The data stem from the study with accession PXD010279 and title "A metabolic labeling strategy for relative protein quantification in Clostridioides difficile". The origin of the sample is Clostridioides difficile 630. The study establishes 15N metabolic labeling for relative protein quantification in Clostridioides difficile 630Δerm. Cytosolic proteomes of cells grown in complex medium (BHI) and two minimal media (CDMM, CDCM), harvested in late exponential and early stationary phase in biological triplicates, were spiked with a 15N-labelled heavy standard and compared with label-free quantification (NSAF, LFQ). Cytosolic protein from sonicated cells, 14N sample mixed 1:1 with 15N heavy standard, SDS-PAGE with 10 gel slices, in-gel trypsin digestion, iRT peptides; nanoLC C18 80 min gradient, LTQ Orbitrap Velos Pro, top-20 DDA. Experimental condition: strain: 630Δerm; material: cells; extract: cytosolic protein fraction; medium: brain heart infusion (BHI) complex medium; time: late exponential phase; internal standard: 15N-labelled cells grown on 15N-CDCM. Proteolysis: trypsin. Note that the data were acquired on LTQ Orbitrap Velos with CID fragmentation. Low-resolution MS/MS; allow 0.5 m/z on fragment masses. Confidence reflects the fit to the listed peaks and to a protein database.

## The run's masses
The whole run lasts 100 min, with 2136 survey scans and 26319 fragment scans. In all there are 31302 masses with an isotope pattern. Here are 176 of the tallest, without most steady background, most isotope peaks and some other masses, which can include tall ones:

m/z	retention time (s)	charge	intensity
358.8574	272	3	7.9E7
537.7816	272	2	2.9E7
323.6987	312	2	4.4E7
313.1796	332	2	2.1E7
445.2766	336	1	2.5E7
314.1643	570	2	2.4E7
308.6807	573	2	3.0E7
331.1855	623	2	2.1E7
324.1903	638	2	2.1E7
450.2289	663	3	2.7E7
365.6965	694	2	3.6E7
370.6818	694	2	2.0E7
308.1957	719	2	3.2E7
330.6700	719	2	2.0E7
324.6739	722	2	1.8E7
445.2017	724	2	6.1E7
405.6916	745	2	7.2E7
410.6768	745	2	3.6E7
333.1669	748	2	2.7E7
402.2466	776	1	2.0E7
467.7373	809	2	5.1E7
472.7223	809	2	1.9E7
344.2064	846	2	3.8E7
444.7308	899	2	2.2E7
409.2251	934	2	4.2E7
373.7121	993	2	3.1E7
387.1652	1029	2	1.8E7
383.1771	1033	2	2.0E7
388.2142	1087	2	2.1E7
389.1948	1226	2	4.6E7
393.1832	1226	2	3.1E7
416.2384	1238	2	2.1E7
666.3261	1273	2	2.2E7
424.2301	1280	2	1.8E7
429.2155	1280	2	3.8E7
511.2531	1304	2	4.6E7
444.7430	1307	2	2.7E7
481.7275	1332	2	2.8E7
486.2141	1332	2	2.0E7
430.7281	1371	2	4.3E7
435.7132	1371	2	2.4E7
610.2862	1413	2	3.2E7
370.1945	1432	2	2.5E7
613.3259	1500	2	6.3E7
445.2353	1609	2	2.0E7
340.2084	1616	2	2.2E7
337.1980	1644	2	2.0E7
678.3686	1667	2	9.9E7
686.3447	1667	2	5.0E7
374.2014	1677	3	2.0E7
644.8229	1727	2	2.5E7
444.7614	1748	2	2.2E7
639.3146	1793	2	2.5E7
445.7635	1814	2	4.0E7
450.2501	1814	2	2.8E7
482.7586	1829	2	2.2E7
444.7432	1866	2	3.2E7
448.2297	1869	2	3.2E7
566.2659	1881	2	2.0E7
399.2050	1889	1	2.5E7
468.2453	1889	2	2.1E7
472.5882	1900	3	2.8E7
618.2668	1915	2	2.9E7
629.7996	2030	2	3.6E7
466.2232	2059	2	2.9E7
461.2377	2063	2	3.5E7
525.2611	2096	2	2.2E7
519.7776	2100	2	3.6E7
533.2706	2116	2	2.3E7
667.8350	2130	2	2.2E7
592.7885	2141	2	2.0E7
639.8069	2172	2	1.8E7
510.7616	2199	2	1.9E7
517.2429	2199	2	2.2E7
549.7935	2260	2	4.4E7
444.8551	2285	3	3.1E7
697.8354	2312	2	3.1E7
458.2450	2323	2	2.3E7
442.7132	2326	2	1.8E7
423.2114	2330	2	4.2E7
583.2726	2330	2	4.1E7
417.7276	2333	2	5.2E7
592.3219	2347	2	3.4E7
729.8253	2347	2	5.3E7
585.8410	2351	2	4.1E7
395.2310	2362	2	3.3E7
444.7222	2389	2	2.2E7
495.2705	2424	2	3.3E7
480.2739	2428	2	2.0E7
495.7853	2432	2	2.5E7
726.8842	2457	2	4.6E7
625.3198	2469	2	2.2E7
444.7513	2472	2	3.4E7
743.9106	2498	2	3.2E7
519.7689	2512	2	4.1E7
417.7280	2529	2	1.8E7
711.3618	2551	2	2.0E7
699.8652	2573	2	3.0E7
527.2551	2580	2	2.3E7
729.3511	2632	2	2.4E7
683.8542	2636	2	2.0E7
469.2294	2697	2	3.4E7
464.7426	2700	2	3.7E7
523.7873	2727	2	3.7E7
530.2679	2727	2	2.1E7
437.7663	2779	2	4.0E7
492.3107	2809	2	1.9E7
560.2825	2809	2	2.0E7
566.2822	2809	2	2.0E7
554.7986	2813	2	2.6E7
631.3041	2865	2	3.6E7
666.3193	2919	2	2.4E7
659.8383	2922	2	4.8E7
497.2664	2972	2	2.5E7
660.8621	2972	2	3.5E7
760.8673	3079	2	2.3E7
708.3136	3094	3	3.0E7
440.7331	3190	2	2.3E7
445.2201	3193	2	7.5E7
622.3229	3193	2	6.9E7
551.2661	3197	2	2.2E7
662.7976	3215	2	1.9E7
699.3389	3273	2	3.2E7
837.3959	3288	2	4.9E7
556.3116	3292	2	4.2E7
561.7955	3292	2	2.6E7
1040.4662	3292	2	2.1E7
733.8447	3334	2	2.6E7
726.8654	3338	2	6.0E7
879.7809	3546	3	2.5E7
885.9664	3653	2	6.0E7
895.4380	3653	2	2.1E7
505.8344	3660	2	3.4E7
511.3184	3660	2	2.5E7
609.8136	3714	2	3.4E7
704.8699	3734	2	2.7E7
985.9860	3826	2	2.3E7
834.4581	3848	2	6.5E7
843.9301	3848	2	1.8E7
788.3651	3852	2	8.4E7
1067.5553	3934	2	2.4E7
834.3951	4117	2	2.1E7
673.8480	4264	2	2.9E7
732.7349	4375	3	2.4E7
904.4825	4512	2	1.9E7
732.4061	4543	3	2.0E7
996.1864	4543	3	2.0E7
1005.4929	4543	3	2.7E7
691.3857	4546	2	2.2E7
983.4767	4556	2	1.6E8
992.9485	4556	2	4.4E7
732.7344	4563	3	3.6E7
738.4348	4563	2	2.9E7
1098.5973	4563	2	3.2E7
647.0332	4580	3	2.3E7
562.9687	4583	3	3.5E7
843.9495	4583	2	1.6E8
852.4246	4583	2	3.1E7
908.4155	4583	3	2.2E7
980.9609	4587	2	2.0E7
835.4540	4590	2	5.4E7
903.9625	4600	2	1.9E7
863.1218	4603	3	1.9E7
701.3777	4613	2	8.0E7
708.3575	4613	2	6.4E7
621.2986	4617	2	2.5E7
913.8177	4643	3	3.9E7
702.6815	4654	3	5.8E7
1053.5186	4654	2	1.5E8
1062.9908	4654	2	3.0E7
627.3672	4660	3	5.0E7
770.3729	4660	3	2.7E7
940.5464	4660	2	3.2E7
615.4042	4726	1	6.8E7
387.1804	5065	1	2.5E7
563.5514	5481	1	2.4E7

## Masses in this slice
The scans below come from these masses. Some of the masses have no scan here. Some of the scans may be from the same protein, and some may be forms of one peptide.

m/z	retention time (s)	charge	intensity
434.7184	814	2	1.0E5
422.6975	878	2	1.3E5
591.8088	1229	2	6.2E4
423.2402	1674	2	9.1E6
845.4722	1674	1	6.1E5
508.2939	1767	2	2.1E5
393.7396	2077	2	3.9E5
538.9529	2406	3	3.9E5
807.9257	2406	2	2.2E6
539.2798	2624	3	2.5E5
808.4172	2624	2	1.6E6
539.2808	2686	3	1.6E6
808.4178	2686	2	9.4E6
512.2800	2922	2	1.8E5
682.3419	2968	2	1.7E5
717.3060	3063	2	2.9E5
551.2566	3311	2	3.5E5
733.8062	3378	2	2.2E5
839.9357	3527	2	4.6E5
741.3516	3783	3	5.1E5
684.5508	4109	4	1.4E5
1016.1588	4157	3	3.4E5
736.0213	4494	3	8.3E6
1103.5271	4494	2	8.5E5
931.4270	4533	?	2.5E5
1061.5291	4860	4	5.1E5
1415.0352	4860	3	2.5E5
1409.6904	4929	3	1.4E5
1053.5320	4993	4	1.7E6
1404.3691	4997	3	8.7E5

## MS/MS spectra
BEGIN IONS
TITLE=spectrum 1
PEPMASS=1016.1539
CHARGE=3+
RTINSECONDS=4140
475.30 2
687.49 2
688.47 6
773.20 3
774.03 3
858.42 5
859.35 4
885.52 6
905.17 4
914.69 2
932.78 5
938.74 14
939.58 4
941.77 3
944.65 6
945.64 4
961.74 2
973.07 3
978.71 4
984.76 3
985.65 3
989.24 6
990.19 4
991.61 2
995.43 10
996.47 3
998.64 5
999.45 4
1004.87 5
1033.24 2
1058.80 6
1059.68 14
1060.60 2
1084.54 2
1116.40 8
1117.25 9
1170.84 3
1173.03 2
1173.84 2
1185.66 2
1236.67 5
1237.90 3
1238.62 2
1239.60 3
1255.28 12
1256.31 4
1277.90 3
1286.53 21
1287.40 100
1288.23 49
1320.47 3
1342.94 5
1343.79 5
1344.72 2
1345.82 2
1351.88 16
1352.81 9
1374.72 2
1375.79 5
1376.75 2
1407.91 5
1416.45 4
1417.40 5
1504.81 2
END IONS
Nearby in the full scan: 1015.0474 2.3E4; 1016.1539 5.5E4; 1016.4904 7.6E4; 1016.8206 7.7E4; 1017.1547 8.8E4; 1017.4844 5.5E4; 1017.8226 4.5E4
Putative peptide: no peptide assigned

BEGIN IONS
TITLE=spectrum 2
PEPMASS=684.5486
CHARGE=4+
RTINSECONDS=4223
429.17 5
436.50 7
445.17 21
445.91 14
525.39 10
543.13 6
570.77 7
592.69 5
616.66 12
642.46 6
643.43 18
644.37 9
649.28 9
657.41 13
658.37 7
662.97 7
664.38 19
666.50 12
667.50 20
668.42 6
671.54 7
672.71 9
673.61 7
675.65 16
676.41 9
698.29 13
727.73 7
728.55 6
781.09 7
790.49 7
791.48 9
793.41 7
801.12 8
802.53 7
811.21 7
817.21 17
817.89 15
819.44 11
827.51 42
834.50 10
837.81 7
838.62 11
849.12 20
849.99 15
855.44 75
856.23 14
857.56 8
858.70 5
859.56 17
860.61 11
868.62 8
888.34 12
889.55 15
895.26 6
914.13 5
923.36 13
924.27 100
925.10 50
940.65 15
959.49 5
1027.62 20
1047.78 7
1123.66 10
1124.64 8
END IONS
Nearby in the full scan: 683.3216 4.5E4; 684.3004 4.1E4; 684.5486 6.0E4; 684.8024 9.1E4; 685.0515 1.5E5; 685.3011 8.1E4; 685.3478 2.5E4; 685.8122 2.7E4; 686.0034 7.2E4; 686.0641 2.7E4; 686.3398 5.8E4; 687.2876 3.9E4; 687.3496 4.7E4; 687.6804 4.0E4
Putative peptide: unknown

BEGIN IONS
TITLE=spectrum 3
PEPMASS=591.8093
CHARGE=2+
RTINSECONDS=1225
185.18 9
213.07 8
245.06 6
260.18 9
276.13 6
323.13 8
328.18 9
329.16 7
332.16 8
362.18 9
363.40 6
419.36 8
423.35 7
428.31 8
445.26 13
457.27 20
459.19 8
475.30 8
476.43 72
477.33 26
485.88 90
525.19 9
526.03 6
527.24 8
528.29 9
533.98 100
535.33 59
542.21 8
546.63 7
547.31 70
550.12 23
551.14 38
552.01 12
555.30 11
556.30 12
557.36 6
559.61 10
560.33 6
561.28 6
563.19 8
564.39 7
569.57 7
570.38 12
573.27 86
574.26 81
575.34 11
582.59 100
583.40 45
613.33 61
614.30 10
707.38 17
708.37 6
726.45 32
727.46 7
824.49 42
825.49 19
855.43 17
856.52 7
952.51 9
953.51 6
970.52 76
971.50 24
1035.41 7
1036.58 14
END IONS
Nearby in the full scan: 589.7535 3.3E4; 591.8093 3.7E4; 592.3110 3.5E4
Putative peptide: IVDEIHNSGAK (prob. 0.99)
Source protein: Oxidoreductase (Fad-binding domain) (CD630_28260, Q183Q9)
Explained peaks: 185.18 (a2), 213.07 (b2), 328.18 (b3), 362.18 (y4), 419.36 (y8-H2O^2), 428.31 (y8^2), 457.27 (b4), 459.19 (y5-NH3), 476.43 (y5), 477.33 (y5 13C), 485.88 (y9^2), 535.33 (y10^2), 570.38 (b5), 582.59 (precursor-H2O^2), 613.33 (y6), 614.30 (y6 13C), 707.38 (b6), 726.45 (y7), 727.46 (y7 13C), 855.43 (y8), 856.52 (y8 13C), 952.51 (y9-H2O), 970.52 (y9), 971.50 (y9 13C), 1036.58 (b10)

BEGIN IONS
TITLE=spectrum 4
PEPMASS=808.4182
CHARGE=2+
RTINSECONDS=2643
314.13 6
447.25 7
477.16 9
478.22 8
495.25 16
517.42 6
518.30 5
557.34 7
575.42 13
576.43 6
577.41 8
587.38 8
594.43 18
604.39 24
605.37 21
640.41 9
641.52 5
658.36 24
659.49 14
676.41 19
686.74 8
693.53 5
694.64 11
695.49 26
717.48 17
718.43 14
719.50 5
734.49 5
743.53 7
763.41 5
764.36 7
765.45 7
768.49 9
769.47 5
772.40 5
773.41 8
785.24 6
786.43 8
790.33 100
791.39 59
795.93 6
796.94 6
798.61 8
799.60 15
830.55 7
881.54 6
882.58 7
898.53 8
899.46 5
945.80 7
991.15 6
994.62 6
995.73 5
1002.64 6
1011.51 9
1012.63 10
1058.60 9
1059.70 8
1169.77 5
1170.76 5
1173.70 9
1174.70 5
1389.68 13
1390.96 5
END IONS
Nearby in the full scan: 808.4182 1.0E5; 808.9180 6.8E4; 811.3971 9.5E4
Putative peptide: IISENGGN(+0.98)ILSANQGK (prob. 0.80); alternatively IISEN(+0.98)GGNILSANQGK (prob. 0.05); alternatively IISENGGNILSAN(+0.98)QGK (prob. 0.05)
The site of the modification is ambiguous.
Source protein: L-threonine dehydratase catabolic TdcB (tdcB, Q182J9)
Explained peaks for the first candidate: 517.42 (y5), 557.34 (b5), 587.38 (y6-NH3 or y12^2), 604.39 (y6), 695.49 (y14^2), 717.48 (y7), 768.49 (b8-H2O), 786.43 (b8), 799.60 (precursor-H2O^2), 830.55 (y8), 881.54 (b9-H2O), 882.58 (b9-NH3), 994.62 (b10-H2O), 1002.64 (y10), 1012.63 (b10), 1170.76 (b12), 1173.70 (y12), 1174.70 (y12 13C), 1389.68 (y14)

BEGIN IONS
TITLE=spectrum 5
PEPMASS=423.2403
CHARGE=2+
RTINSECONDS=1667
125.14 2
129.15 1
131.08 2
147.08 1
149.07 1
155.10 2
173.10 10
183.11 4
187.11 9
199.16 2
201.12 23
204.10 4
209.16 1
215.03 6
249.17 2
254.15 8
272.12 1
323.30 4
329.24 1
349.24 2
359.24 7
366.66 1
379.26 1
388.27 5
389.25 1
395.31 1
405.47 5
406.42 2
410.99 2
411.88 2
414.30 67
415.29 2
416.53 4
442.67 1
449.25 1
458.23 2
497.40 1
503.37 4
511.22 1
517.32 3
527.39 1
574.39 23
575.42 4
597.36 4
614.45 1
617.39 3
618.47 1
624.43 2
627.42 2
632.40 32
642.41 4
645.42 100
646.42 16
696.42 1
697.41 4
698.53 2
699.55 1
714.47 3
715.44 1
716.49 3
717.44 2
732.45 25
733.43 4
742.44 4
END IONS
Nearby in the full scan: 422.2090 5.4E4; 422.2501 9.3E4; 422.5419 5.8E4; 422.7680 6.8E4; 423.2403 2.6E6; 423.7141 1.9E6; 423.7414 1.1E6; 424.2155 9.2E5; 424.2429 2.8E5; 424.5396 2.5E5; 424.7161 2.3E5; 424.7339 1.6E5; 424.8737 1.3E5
Putative peptide: LSAGEALGK (prob. 0.99)
Source protein: L-threonine dehydratase catabolic TdcB (tdcB, Q182J9)
Explained peaks: 173.10 (a2), 183.11 (b2-H2O), 187.11 (y2-NH3), 201.12 (b2), 204.10 (y2), 254.15 (b3-H2O), 323.30 (y7^2), 388.27 (y4), 389.25 (y4 13C), 414.30 (precursor-H2O^2), 517.32 (y5), 574.39 (y6), 575.42 (y6 13C), 627.42 (y7-H2O), 642.41 (b7), 645.42 (y7), 646.42 (y7 13C), 714.47 (y8-H2O), 732.45 (y8), 733.43 (y8 13C)

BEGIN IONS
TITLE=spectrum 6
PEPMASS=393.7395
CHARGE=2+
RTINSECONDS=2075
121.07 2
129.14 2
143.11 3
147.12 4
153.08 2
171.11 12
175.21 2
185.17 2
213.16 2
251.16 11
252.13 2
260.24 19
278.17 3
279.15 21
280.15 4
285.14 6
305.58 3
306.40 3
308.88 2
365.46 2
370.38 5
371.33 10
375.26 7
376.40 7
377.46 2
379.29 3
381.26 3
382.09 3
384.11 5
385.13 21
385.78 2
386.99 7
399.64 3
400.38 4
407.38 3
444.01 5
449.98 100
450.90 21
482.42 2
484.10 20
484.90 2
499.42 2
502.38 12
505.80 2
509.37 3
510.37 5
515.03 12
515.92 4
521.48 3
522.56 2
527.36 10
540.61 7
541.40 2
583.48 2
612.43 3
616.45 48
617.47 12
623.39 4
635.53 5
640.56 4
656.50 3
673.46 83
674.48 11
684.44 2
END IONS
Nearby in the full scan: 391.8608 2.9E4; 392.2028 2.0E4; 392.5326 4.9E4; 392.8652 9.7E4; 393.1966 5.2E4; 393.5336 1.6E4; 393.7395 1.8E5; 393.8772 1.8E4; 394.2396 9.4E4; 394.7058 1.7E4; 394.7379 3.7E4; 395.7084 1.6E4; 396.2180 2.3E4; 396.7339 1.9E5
Putative peptide: IGNLELK (prob. 0.95)
Source protein: Oxidoreductase (Fad-binding domain) (CD630_28260, Q183Q9)
Explained peaks: 129.14 (y1-H2O), 143.11 (a2), 147.12 (y1), 153.08 (b2-H2O), 171.11 (b2), 260.24 (y2), 285.14 (b3), 371.33 (y3-H2O), 381.26 (b4-NH3), 502.38 (y4), 509.37 (b5-H2O), 510.37 (b5-NH3), 527.36 (b5), 612.43 (a6), 616.45 (y5), 617.47 (y5 13C), 623.39 (b6-NH3), 640.56 (b6), 673.46 (y6), 674.48 (y6 13C)

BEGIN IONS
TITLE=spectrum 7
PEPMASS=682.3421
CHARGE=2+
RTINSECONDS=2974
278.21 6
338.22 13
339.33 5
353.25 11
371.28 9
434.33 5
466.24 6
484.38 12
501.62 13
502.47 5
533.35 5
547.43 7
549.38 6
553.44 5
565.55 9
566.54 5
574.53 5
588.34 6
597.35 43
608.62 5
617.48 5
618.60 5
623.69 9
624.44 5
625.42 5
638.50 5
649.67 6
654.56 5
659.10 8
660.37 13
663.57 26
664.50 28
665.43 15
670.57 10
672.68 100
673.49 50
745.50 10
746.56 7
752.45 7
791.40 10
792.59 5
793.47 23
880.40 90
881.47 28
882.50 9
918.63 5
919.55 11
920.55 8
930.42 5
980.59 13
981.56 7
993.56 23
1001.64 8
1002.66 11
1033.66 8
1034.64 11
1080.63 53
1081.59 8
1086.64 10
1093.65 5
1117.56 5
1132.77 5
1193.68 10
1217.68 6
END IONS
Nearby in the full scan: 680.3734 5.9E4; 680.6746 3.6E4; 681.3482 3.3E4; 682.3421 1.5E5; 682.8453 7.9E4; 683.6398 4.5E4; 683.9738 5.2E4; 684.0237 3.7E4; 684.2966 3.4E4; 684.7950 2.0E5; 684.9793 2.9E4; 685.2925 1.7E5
Putative peptide: VAISLSDEDGVMK (prob. 0.99)
Source protein: Oxidoreductase (Fad-binding domain) (CD630_28260, Q183Q9)
Explained peaks: 278.21 (y2), 353.25 (b4-H2O), 371.28 (b4), 434.33 (y4), 484.38 (b5), 549.38 (y5), 553.44 (b6-H2O), 597.35 (y11^2), 660.37 (y6-H2O), 793.47 (y7), 880.40 (y8), 881.47 (y8 13C), 930.42 (b9), 993.56 (y9), 1080.63 (y10), 1081.59 (y10 13C), 1086.64 (b11), 1193.68 (y11), 1217.68 (b12)

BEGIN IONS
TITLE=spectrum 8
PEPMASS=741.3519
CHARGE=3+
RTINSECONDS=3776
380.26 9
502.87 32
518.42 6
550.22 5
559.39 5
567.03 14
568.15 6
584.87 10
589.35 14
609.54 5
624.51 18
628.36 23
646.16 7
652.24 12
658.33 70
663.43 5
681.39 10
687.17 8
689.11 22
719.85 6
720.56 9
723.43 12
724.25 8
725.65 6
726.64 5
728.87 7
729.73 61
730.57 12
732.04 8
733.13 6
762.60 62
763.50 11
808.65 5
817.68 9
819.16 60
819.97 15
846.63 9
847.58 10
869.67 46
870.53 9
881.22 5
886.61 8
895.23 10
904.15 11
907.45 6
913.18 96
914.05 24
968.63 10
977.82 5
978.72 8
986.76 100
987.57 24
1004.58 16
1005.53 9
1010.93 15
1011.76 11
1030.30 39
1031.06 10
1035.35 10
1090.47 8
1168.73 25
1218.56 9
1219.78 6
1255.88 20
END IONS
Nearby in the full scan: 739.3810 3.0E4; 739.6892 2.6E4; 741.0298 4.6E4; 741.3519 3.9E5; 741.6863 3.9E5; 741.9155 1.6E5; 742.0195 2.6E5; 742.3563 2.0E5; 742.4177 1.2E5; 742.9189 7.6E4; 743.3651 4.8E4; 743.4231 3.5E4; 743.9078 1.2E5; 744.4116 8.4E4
Putative peptide: YSFSTIM(+15.99)EDKPGNFAELTR (prob. 0.99)
Source protein: L-threonine dehydratase catabolic TdcB (tdcB, Q182J9)
Explained peaks: 502.87 (y9^2), 518.42 (y4), 567.03 (y10^2), 589.35 (y5), 624.51 (y11^2), 658.33 (b11^2 or y17^3), 689.11 (y12^2), 762.60 (y13^2), 817.68 (b14^2), 819.16 (y14^2), 869.67 (y15^2), 904.15 (y16-H2O^2), 907.45 (y8), 913.18 (y16^2), 986.76 (y17^2), 1004.58 (y9), 1005.53 (y9 13C), 1030.30 (y18^2), 1090.47 (b9), 1218.56 (b10)

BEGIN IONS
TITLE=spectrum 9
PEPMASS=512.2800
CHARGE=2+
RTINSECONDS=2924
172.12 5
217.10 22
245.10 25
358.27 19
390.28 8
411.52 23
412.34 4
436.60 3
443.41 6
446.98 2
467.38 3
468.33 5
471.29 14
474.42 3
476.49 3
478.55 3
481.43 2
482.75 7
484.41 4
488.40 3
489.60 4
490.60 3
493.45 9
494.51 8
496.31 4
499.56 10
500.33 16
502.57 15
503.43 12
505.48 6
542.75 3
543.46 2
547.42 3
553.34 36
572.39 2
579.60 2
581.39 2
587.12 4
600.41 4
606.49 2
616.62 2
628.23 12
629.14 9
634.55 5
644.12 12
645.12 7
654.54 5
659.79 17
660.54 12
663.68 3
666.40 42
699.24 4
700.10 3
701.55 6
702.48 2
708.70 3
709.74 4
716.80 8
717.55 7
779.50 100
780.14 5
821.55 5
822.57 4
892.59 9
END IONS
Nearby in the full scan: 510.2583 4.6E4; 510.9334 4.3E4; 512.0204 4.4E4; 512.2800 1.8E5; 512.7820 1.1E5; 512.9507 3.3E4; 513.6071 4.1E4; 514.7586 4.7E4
Putative peptide: MLLIYNEK (prob. 0.99)
Source protein: lipoate--protein ligase (lplA, Q186L0)
Explained peaks: 217.10 (a2), 245.10 (b2), 358.27 (b3), 390.28 (y3), 443.41 (a4), 471.29 (b4), 553.34 (y4), 634.55 (b5), 666.40 (y5), 779.50 (y6), 892.59 (y7)

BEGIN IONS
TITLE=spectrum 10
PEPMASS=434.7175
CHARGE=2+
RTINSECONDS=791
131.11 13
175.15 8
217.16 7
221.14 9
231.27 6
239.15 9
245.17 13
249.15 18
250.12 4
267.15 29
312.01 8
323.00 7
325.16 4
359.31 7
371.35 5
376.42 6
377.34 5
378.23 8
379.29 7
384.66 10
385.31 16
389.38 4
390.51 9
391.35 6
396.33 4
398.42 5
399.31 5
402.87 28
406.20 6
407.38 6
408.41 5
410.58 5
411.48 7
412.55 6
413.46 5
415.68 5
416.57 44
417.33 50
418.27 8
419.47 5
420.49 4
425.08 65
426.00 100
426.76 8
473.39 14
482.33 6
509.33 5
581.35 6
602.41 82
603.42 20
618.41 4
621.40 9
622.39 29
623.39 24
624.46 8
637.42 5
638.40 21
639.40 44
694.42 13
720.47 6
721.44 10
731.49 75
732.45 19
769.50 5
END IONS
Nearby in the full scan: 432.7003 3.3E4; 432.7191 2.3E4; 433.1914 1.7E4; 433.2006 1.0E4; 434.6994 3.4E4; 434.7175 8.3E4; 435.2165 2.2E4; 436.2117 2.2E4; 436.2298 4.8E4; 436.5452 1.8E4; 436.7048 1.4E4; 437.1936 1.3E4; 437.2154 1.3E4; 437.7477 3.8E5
Putative peptide: HEENALR (prob. 0.99)
Source protein: lipoate--protein ligase (lplA, Q186L0)
Explained peaks: 175.15 (y1), 239.15 (a2), 249.15 (b2-H2O), 267.15 (b2), 359.31 (y3), 378.23 (b3-H2O), 396.33 (b3), 426.00 (precursor-H2O^2), 473.39 (y4), 482.33 (a4), 581.35 (b5), 602.41 (y5), 603.42 (y5 13C), 694.42 (b6), 731.49 (y6), 732.45 (y6 13C)

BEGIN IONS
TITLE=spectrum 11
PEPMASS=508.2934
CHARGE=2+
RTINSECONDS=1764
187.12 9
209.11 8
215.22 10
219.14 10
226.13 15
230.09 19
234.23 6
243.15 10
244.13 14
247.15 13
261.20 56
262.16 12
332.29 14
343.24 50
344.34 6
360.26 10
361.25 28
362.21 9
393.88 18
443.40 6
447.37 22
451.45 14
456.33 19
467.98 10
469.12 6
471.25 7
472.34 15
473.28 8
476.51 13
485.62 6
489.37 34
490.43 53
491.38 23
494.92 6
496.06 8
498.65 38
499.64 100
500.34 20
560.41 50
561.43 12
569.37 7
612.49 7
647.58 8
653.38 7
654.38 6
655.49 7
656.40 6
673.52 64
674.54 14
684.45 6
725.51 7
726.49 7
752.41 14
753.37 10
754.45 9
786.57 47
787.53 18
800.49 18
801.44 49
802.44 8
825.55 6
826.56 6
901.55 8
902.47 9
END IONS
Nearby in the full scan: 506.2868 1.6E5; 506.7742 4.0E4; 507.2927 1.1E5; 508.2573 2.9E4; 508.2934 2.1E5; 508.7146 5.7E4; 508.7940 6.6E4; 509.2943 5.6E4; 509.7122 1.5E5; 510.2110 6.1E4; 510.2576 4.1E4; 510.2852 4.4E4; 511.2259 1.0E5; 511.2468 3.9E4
Putative peptide: NDLLIDGKK (prob. 0.99)
Source protein: lipoate--protein ligase (lplA, Q186L0)
Explained peaks: 230.09 (b2), 332.29 (y3), 343.24 (b3), 393.88 (y7^2), 447.37 (y4), 451.45 (y8^2), 456.33 (b4), 499.64 (precursor-H2O^2), 560.41 (y5), 561.43 (y5 13C), 569.37 (b5), 655.49 (y6-H2O), 673.52 (y6), 674.54 (y6 13C), 684.45 (b6), 786.57 (y7), 787.53 (y7 13C), 901.55 (y8)

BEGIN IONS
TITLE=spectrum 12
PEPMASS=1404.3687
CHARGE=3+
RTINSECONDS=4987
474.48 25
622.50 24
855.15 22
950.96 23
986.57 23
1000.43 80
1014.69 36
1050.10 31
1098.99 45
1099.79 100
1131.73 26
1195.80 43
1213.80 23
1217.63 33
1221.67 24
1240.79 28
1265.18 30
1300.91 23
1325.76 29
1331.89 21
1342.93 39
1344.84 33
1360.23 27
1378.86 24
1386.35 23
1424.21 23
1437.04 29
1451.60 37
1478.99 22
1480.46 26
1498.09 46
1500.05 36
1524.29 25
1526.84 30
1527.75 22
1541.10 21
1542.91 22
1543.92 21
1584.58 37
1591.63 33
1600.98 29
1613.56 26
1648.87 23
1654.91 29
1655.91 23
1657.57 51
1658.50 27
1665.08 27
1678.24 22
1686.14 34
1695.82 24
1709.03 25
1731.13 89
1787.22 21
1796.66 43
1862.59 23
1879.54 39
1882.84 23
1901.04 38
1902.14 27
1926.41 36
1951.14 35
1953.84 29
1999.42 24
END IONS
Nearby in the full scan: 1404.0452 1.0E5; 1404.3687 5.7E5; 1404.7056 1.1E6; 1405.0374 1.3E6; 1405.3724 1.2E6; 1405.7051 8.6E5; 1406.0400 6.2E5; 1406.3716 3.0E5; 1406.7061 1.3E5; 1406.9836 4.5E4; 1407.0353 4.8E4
Putative peptide: TPGDLTFEIINELVDEIVVVEETEIAESILFMMESQK (prob. 0.90)
Source protein: L-threonine dehydratase catabolic TdcB (tdcB, Q182J9)
Explained peaks: 622.50 (y5), 1000.43 (b18^2), 1098.99 (b20^2), 1213.80 (y10), 1325.76 (y11-NH3), 1342.93 (y11 or b24^2), 1500.05 (b27^2), 1526.84 (y13), 1527.75 (y13 13C), 1542.91 (b14), 1543.92 (b14 13C), 1882.84 (b17-NH3)

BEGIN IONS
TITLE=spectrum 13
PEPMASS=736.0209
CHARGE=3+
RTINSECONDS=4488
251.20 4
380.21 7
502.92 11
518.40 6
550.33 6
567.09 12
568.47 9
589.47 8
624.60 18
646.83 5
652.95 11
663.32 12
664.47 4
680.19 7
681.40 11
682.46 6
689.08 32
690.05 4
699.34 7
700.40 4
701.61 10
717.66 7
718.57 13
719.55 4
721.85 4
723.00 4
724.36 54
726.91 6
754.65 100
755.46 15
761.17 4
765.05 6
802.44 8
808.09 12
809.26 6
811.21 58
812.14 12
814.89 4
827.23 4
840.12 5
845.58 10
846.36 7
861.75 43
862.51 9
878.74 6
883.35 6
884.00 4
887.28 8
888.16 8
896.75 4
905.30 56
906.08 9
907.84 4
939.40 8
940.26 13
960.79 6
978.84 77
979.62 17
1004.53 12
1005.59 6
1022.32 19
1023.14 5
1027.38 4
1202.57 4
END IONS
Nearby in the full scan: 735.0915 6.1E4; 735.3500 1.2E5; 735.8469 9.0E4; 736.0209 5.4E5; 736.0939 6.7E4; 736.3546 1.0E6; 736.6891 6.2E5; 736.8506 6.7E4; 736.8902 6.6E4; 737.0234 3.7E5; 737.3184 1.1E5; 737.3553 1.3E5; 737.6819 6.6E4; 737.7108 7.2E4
Relative to scan 8, this peptide measures about 15.99 Da lighter. Recurring here: scan 8's y4, y5, y9, y9^2, y10^2, y11^2 and y12^2. Moved by the same mass, divided by the ion's charge: that scan's b10 to 1202.57, y13^2 to 754.65, y14^2 to 811.21, y15^2 to 861.75, y16^2 to 905.30.
Putative peptide: YSFSTIMEDKPGNFAELTR (prob. 0.99)
Source protein: L-threonine dehydratase catabolic TdcB (tdcB, Q182J9)
Explained peaks: 251.20 (b2), 380.21 (b3-H2O), 502.92 (y9^2), 518.40 (y4), 567.09 (y10^2), 589.47 (y5), 624.60 (y11^2), 652.95 (y17^3), 681.40 (b6-H2O), 682.46 (b6-H2O 13C), 689.08 (y12^2), 699.34 (b6), 700.40 (b6 13C), 754.65 (y13^2), 811.21 (y14^2), 861.75 (y15^2), 905.30 (y16^2), 978.84 (y17^2), 1004.53 (y9), 1005.59 (y9 13C), 1022.32 (y18^2), 1202.57 (b10)

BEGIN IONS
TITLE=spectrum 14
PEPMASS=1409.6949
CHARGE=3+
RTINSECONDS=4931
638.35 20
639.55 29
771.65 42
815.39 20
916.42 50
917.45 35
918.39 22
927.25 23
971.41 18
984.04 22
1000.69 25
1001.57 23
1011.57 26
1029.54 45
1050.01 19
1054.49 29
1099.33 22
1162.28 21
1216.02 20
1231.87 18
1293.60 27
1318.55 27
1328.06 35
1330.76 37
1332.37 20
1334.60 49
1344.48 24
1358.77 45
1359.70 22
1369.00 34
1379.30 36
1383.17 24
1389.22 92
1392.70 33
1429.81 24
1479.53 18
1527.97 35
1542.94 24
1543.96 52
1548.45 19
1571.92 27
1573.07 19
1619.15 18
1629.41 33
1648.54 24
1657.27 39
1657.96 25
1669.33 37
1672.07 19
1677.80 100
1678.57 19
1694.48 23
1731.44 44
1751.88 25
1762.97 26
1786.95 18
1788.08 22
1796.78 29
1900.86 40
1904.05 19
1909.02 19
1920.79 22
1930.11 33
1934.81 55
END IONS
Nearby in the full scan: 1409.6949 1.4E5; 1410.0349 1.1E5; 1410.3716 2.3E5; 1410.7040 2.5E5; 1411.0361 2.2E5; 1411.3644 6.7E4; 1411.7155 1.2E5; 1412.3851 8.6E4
Putative peptide: TPGDLTFEIINELVDEIVVVEETEIAESILFMM(+15.99)ESQK (prob. 0.65); alternatively TPGDLTFEIINELVDEIVVVEETEIAESILFM(+15.99)MESQK (prob. 0.25)
The site of the modification is ambiguous.
Source protein: L-threonine dehydratase catabolic TdcB (tdcB, Q182J9)
Explained peaks for the first candidate: 638.35 (y5), 916.42 (y7), 917.45 (y7 13C), 1011.57 (y8-H2O), 1029.54 (y8), 1050.01 (b19^2), 1099.33 (b20^2), 1330.76 (b12), 1358.77 (y11), 1359.70 (y11 13C), 1392.70 (y24^2), 1429.81 (y12), 1542.94 (b14 or y13), 1657.96 (b15), 1672.07 (y14), 1786.95 (b16), 1788.08 (b16 13C)

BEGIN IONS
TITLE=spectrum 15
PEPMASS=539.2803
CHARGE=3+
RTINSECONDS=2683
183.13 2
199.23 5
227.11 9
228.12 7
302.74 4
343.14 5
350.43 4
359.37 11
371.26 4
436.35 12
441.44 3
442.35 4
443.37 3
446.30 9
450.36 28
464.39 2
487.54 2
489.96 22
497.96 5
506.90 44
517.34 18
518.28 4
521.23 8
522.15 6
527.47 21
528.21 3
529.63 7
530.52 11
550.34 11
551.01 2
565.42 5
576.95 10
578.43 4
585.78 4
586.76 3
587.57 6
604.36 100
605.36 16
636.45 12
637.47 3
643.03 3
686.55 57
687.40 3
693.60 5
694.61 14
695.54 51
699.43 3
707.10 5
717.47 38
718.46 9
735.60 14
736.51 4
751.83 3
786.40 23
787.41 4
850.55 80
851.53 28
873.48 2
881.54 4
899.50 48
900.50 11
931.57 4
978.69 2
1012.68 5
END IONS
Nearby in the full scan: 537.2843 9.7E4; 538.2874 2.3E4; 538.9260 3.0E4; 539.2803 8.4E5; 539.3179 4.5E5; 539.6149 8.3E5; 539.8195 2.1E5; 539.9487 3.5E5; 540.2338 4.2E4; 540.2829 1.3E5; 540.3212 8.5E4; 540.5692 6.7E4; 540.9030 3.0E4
Putative peptide: IISEN(+0.98)GGNILSANQGK (prob. 0.85); alternatively IISENGGN(+0.98)ILSANQGK (prob. 0.15)
The site of the modification is ambiguous.
Source protein: L-threonine dehydratase catabolic TdcB (tdcB, Q182J9)
Explained peaks for the first candidate: 199.23 (a2), 227.11 (b2), 302.74 (y6^2), 359.37 (y7^2), 446.30 (y4), 450.36 (b9^2), 506.90 (b10^2), 517.34 (y5), 518.28 (y5 13C), 550.34 (b11^2), 576.95 (b12-H2O^2), 604.36 (y6), 605.36 (y6 13C), 686.55 (y14-H2O^2), 695.54 (y14^2), 699.43 (y7-H2O), 707.10 (b14^2), 717.47 (y7), 718.46 (y7 13C), 735.60 (b15^2), 751.83 (y15^2), 786.40 (b8), 787.41 (b8 13C), 899.50 (b9), 900.50 (b9 13C), 1012.68 (b10)

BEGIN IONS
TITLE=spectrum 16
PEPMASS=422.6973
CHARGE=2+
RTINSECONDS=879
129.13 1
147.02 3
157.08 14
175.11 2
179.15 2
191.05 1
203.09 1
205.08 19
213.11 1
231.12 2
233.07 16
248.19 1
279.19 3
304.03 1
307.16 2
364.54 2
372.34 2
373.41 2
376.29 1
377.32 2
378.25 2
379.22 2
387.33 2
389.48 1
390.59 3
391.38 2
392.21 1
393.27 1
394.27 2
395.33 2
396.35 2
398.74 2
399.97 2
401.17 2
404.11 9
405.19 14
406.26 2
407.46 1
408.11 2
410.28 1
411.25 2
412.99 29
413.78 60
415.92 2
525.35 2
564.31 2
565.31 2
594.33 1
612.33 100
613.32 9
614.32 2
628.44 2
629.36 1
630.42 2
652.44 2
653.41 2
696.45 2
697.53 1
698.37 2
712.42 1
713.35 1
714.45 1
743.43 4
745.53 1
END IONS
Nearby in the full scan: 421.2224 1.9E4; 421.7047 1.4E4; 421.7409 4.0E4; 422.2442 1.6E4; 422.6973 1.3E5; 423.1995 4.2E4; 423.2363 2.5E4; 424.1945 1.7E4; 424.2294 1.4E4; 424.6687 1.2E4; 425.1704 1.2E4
Putative peptide: TMSNYTK (prob. 0.99)
Source protein: GTPase Der (der, Q182W6)
Explained peaks: 147.02 (y1), 205.08 (a2), 233.07 (b2), 394.27 (y3-NH3), 413.78 (precursor-H2O^2), 525.35 (y4), 612.33 (y5), 613.32 (y5 13C), 743.43 (y6)

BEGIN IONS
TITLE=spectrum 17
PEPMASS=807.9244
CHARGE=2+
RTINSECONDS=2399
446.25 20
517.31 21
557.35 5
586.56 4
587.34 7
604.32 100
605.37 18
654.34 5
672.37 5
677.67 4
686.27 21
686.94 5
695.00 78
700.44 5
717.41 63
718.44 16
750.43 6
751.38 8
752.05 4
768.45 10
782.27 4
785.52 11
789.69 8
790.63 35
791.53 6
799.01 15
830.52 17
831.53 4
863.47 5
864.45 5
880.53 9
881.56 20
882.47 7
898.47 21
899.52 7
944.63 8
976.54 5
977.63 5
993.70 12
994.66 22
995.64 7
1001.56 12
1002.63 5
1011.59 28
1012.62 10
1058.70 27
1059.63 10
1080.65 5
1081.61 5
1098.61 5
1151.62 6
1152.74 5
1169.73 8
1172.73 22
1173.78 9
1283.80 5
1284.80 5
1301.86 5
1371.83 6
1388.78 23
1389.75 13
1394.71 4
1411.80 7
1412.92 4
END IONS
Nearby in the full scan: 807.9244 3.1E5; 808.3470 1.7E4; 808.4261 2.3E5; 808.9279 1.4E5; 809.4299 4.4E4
Compared with scan 15, this peptide measures about 0.98 Da lighter. Shared peaks include scan 15's y4, y5, y6, y7 and y15^2.
Putative peptide: IISENGGNILSANQGK (prob. 0.99)
Source protein: L-threonine dehydratase catabolic TdcB (tdcB, Q182J9)
Explained peaks: 446.25 (y4), 517.31 (y5), 557.35 (b5), 587.34 (y6-NH3), 604.32 (y6), 605.37 (y6 13C), 654.34 (b7-NH3), 695.00 (y14^2), 700.44 (y7-NH3), 717.41 (y7), 718.44 (y7 13C), 751.38 (y15^2), 768.45 (b8-NH3), 785.52 (b8), 799.01 (precursor-H2O^2), 830.52 (y8), 831.53 (y8 13C), 880.53 (b9-H2O), 881.56 (b9-NH3), 882.47 (b9-NH3 13C), 898.47 (b9), 899.52 (b9 13C), 944.63 (y9), 1001.56 (y10), 1002.63 (y10 13C), 1011.59 (b10), 1012.62 (b10 13C), 1058.70 (y11), 1059.63 (y11 13C), 1080.65 (b11-H2O), 1081.61 (b11-NH3), 1098.61 (b11), 1151.62 (b12-H2O), 1169.73 (b12), 1172.73 (y12), 1173.78 (y12 13C), 1388.78 (y14), 1389.75 (y14 13C), 1394.71 (b14-NH3), 1411.80 (b14), 1412.92 (b14 13C)

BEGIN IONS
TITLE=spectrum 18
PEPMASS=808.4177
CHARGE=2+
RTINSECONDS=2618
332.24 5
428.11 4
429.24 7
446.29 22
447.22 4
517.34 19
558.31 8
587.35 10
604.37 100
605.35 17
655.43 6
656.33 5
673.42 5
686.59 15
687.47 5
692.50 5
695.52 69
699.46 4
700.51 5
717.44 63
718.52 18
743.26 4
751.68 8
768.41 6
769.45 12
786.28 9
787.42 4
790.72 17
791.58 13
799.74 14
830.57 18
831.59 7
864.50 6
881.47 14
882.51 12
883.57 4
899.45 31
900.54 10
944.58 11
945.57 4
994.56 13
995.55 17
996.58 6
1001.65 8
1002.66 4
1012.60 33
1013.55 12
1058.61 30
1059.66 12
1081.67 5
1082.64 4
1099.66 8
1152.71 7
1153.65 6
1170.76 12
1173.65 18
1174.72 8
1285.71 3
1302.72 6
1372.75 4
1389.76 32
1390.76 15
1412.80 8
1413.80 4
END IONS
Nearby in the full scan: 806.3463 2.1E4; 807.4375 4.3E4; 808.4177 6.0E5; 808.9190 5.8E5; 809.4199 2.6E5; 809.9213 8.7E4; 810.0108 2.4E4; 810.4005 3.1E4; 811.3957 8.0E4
Same neutral mass as scan 15, at another charge. Shared peaks include scan 15's b8, b9, b10, y4, y5, y6, y7 and y14^2.
Putative peptide: IISEN(+0.98)GGNILSANQGK (prob. 0.99)
Source protein: L-threonine dehydratase catabolic TdcB (tdcB, Q182J9)
Explained peaks: 332.24 (y3), 429.24 (y4-NH3), 446.29 (y4), 447.22 (y4 13C), 517.34 (y5), 558.31 (b5), 604.37 (y6), 605.35 (y6 13C), 655.43 (b7-NH3), 686.59 (y14-H2O^2), 695.52 (y14^2), 699.46 (y7-H2O), 700.51 (y7-NH3), 717.44 (y7), 718.52 (y7 13C), 768.41 (b8-H2O), 769.45 (b8-NH3), 786.28 (b8), 787.42 (b8 13C), 799.74 (precursor-H2O^2), 830.57 (y8), 831.59 (y8 13C), 881.47 (b9-H2O), 899.45 (b9), 900.54 (b9 13C), 944.58 (y9), 945.57 (y9 13C), 994.56 (b10-H2O), 995.55 (b10-NH3), 996.58 (b10-NH3 13C), 1001.65 (y10), 1002.66 (y10 13C), 1012.60 (b10), 1013.55 (b10 13C), 1058.61 (y11), 1059.66 (y11 13C), 1081.67 (b11-H2O), 1099.66 (b11), 1152.71 (b12-H2O), 1170.76 (b12), 1173.65 (y12), 1174.72 (y12 13C), 1285.71 (y13-NH3), 1302.72 (y13), 1372.75 (y14-NH3), 1389.76 (y14), 1390.76 (y14 13C), 1412.80 (b14), 1413.80 (b14 13C)

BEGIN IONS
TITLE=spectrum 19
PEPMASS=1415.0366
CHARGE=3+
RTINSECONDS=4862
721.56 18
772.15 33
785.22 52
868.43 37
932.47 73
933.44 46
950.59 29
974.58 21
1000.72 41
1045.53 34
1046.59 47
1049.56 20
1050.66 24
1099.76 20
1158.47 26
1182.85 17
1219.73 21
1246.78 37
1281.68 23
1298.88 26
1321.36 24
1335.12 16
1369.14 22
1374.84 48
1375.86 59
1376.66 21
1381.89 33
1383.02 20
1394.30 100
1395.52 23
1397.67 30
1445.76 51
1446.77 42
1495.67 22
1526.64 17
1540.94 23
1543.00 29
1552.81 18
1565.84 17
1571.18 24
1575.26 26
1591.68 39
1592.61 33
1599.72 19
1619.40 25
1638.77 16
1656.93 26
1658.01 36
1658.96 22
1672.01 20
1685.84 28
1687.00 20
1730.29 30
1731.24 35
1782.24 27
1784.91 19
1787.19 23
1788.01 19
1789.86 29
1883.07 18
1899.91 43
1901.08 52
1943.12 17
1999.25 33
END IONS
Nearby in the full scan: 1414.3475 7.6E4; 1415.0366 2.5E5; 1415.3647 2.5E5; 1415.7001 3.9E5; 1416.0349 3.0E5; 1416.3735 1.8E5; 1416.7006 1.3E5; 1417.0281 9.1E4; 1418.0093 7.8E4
Putative peptide: TPGDLTFEIINELVDEIVVVEETEIAESILFM(+15.99)M(+15.99)ESQK (prob. 0.90)
Source protein: L-threonine dehydratase catabolic TdcB (tdcB, Q182J9)
Explained peaks: 785.22 (y6), 932.47 (y7), 933.44 (y7 13C), 974.58 (b9), 1045.53 (y8), 1049.56 (b19^2), 1158.47 (y9), 1374.84 (y11), 1445.76 (y12), 1446.77 (y12 13C), 1543.00 (b14), 1599.72 (b29^2), 1658.01 (b15), 1658.96 (b15 13C), 1730.29 (b31^2), 1787.19 (b16), 1788.01 (b16 13C), 1883.07 (b17-NH3), 1899.91 (b17), 1901.08 (b17 13C), 1999.25 (b18)

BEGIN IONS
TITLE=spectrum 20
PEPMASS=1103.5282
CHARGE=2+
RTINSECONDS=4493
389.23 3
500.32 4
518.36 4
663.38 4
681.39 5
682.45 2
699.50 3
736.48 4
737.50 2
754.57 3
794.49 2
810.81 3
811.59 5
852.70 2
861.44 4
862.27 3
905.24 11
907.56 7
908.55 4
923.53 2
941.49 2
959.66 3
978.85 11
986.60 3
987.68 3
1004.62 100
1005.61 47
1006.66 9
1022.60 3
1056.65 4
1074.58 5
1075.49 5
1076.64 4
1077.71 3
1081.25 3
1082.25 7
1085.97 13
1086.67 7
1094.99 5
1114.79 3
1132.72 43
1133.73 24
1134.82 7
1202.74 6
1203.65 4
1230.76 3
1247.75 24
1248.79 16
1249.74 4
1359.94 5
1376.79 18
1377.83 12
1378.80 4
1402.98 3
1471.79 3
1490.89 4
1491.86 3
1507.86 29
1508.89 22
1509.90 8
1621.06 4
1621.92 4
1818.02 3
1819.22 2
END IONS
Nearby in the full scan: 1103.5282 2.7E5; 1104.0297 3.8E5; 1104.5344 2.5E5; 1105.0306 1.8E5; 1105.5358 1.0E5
Same neutral mass as scan 13, at another charge and at about the same time. Recurring here: scan 13's b6, b10, y4, y9, y13^2, y15^2, y16^2 and y17^2.
Putative peptide: YSFSTIMEDKPGNFAELTR (prob. 0.99)
Source protein: L-threonine dehydratase catabolic TdcB (tdcB, Q182J9)
Explained peaks: 389.23 (y3), 500.32 (y4-H2O), 518.36 (y4), 681.39 (b6-H2O), 699.50 (b6), 736.48 (y6), 737.50 (y6 13C), 754.57 (y13^2), 861.44 (y15^2), 905.24 (y16^2), 907.56 (y8), 908.55 (y8 13C), 941.49 (b8-H2O), 959.66 (b8), 978.85 (y17^2), 986.60 (y9-H2O), 987.68 (y9-NH3), 1004.62 (y9), 1005.61 (y9 13C), 1056.65 (b9-H2O), 1074.58 (b9), 1114.79 (y10-H2O), 1132.72 (y10), 1133.73 (y10 13C), 1202.74 (b10), 1203.65 (b10 13C), 1230.76 (y11-NH3), 1247.75 (y11), 1248.79 (y11 13C), 1376.79 (y12), 1377.83 (y12 13C), 1507.86 (y13), 1508.89 (y13 13C), 1818.02 (b16)

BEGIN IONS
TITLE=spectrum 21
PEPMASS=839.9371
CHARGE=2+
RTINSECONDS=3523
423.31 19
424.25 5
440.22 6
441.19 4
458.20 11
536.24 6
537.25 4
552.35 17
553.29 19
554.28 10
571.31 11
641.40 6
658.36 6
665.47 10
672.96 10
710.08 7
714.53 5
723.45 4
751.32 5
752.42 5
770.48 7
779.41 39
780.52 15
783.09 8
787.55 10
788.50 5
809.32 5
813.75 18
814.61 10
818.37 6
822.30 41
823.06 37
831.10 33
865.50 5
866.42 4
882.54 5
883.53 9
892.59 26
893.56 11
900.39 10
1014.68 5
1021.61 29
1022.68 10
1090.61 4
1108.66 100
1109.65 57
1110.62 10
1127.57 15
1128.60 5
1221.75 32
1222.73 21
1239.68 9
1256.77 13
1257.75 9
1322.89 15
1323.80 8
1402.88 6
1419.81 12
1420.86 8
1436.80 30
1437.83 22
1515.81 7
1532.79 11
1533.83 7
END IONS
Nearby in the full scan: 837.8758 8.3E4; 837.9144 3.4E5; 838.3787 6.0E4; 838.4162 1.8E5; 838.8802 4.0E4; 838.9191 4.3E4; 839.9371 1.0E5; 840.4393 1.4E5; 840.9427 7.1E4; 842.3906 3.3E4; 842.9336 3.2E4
Putative peptide: NQNTLSEINLEYIK (prob. 0.99)
Source protein: lipoate--protein ligase (lplA, Q186L0)
Explained peaks: 423.31 (y3), 424.25 (y3 13C), 440.22 (b4-H2O), 458.20 (b4), 552.35 (y4), 553.29 (b5-H2O), 571.31 (b5), 641.40 (b6-NH3), 658.36 (b6), 665.47 (y5), 710.08 (y12-H2O^2), 770.48 (b7-NH3), 779.41 (y6), 780.52 (y6 13C), 783.09 (y13^2), 787.55 (b7), 788.50 (b7 13C), 831.10 (precursor-H2O^2), 882.54 (b8-H2O), 883.53 (b8-NH3), 892.59 (y7), 893.56 (y7 13C), 900.39 (b8), 1014.68 (b9), 1021.61 (y8), 1022.68 (y8 13C), 1090.61 (y9-H2O), 1108.66 (y9), 1109.65 (y9 13C), 1127.57 (b10), 1128.60 (b10 13C), 1221.75 (y10), 1222.73 (y10 13C), 1239.68 (b11-NH3), 1256.77 (b11), 1257.75 (b11 13C), 1322.89 (y11), 1323.80 (y11 13C), 1419.81 (b12 or y12-NH3), 1436.80 (y12), 1437.83 (y12 13C), 1515.81 (b13-NH3), 1532.79 (b13), 1533.83 (b13 13C)

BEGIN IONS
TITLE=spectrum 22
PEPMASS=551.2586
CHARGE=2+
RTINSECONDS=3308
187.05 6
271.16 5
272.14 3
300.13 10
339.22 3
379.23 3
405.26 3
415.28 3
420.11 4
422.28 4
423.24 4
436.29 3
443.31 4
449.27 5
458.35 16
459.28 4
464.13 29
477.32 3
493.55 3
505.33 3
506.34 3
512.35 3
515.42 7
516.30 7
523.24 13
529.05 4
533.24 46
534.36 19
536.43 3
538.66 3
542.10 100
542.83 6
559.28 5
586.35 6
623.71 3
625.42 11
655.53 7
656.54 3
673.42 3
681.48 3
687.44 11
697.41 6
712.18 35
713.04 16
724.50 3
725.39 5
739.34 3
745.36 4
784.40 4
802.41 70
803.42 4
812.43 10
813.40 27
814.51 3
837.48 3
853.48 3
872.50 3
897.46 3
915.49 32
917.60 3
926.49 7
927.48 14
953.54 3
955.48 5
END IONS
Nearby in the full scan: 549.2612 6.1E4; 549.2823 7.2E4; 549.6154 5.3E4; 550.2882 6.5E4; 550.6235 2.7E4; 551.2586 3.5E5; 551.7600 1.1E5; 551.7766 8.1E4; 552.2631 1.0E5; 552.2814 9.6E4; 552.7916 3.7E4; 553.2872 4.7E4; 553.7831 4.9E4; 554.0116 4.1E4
Putative peptide: DAIDTYFEK (prob. 0.99)
Source protein: GTPase Der (der, Q182W6)
Explained peaks: 187.05 (b2), 300.13 (b3), 405.26 (y3-H2O), 415.28 (b4), 423.24 (y3), 458.35 (y7^2), 516.30 (b5), 542.10 (precursor-H2O^2), 586.35 (y4), 687.44 (y5), 784.40 (y6-H2O), 802.41 (y6), 803.42 (y6 13C), 897.46 (y7-H2O), 915.49 (y7), 927.48 (a8), 955.48 (b8)

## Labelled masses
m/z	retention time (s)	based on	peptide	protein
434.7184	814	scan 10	HEENALR	lplA
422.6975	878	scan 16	TMSNYTK	der
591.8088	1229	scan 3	IVDEIHNSGAK	Oxidoreductase (Fad-binding domain) (Q183Q9)
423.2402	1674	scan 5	LSAGEALGK	tdcB
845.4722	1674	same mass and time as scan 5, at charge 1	LSAGEALGK	tdcB
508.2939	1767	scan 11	NDLLIDGKK	lplA
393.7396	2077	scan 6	IGNLELK	Oxidoreductase (Fad-binding domain) (Q183Q9)
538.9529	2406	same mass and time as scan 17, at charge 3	IISENGGNILSANQGK	tdcB
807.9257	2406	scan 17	IISENGGNILSANQGK	tdcB
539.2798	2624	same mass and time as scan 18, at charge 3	IISEN(+0.98)GGNILSANQGK	tdcB
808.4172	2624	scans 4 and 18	IISEN(+0.98)GGNILSANQGK	tdcB
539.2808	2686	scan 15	IISEN(+0.98)GGNILSANQGK (site uncertain)	tdcB
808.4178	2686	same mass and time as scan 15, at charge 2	IISEN(+0.98)GGNILSANQGK (site uncertain)	tdcB
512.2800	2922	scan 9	MLLIYNEK	lplA
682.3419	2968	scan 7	VAISLSDEDGVMK	Oxidoreductase (Fad-binding domain) (Q183Q9)
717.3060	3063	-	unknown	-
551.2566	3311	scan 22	DAIDTYFEK	der
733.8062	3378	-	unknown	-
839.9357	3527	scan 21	NQNTLSEINLEYIK	lplA
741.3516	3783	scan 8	YSFSTIM(+15.99)EDKPGNFAELTR	tdcB
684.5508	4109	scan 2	unknown	-
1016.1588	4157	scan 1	unknown	-
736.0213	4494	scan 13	YSFSTIMEDKPGNFAELTR	tdcB
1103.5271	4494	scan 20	YSFSTIMEDKPGNFAELTR	tdcB
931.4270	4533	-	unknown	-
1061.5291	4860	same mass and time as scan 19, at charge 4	TPGDLTFEIINELVDEIVVVEETEIAESILFM(+15.99)M(+15.99)ESQK	tdcB
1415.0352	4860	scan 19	TPGDLTFEIINELVDEIVVVEETEIAESILFM(+15.99)M(+15.99)ESQK	tdcB
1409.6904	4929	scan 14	TPGDLTFEIINELVDEIVVVEETEIAESILFMM(+15.99)ESQK (site uncertain)	tdcB
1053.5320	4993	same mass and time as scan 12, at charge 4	TPGDLTFEIINELVDEIVVVEETEIAESILFMMESQK	tdcB
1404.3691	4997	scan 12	TPGDLTFEIINELVDEIVVVEETEIAESILFMMESQK	tdcB

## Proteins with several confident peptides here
- Scans 3, 6 and 7: 3 peptides of Oxidoreductase (Fad-binding domain) (CD630_28260, Q183Q9). These scans cover residues 11-17, 63-75 and 79-89 of its 364 residues.
- Scans 4, 5, 8, 12, 13, 14, 15, 17, 18, 19 and 20: 4 peptides of L-threonine dehydratase catabolic TdcB (tdcB, Q182J9). These scans cover residues 238-274 and 330-373 of its 405 residues.
- Scans 9, 10, 11 and 21: 4 peptides of lipoate--protein ligase (lplA, Q186L0). These scans cover residues 1-8, 44-57, 119-127 and 294-300 of its 328 residues.
- Scans 16 and 22: 2 peptides of GTPase Der (der, Q182W6). These scans cover residues 215-223 and 308-314 of its 441 residues.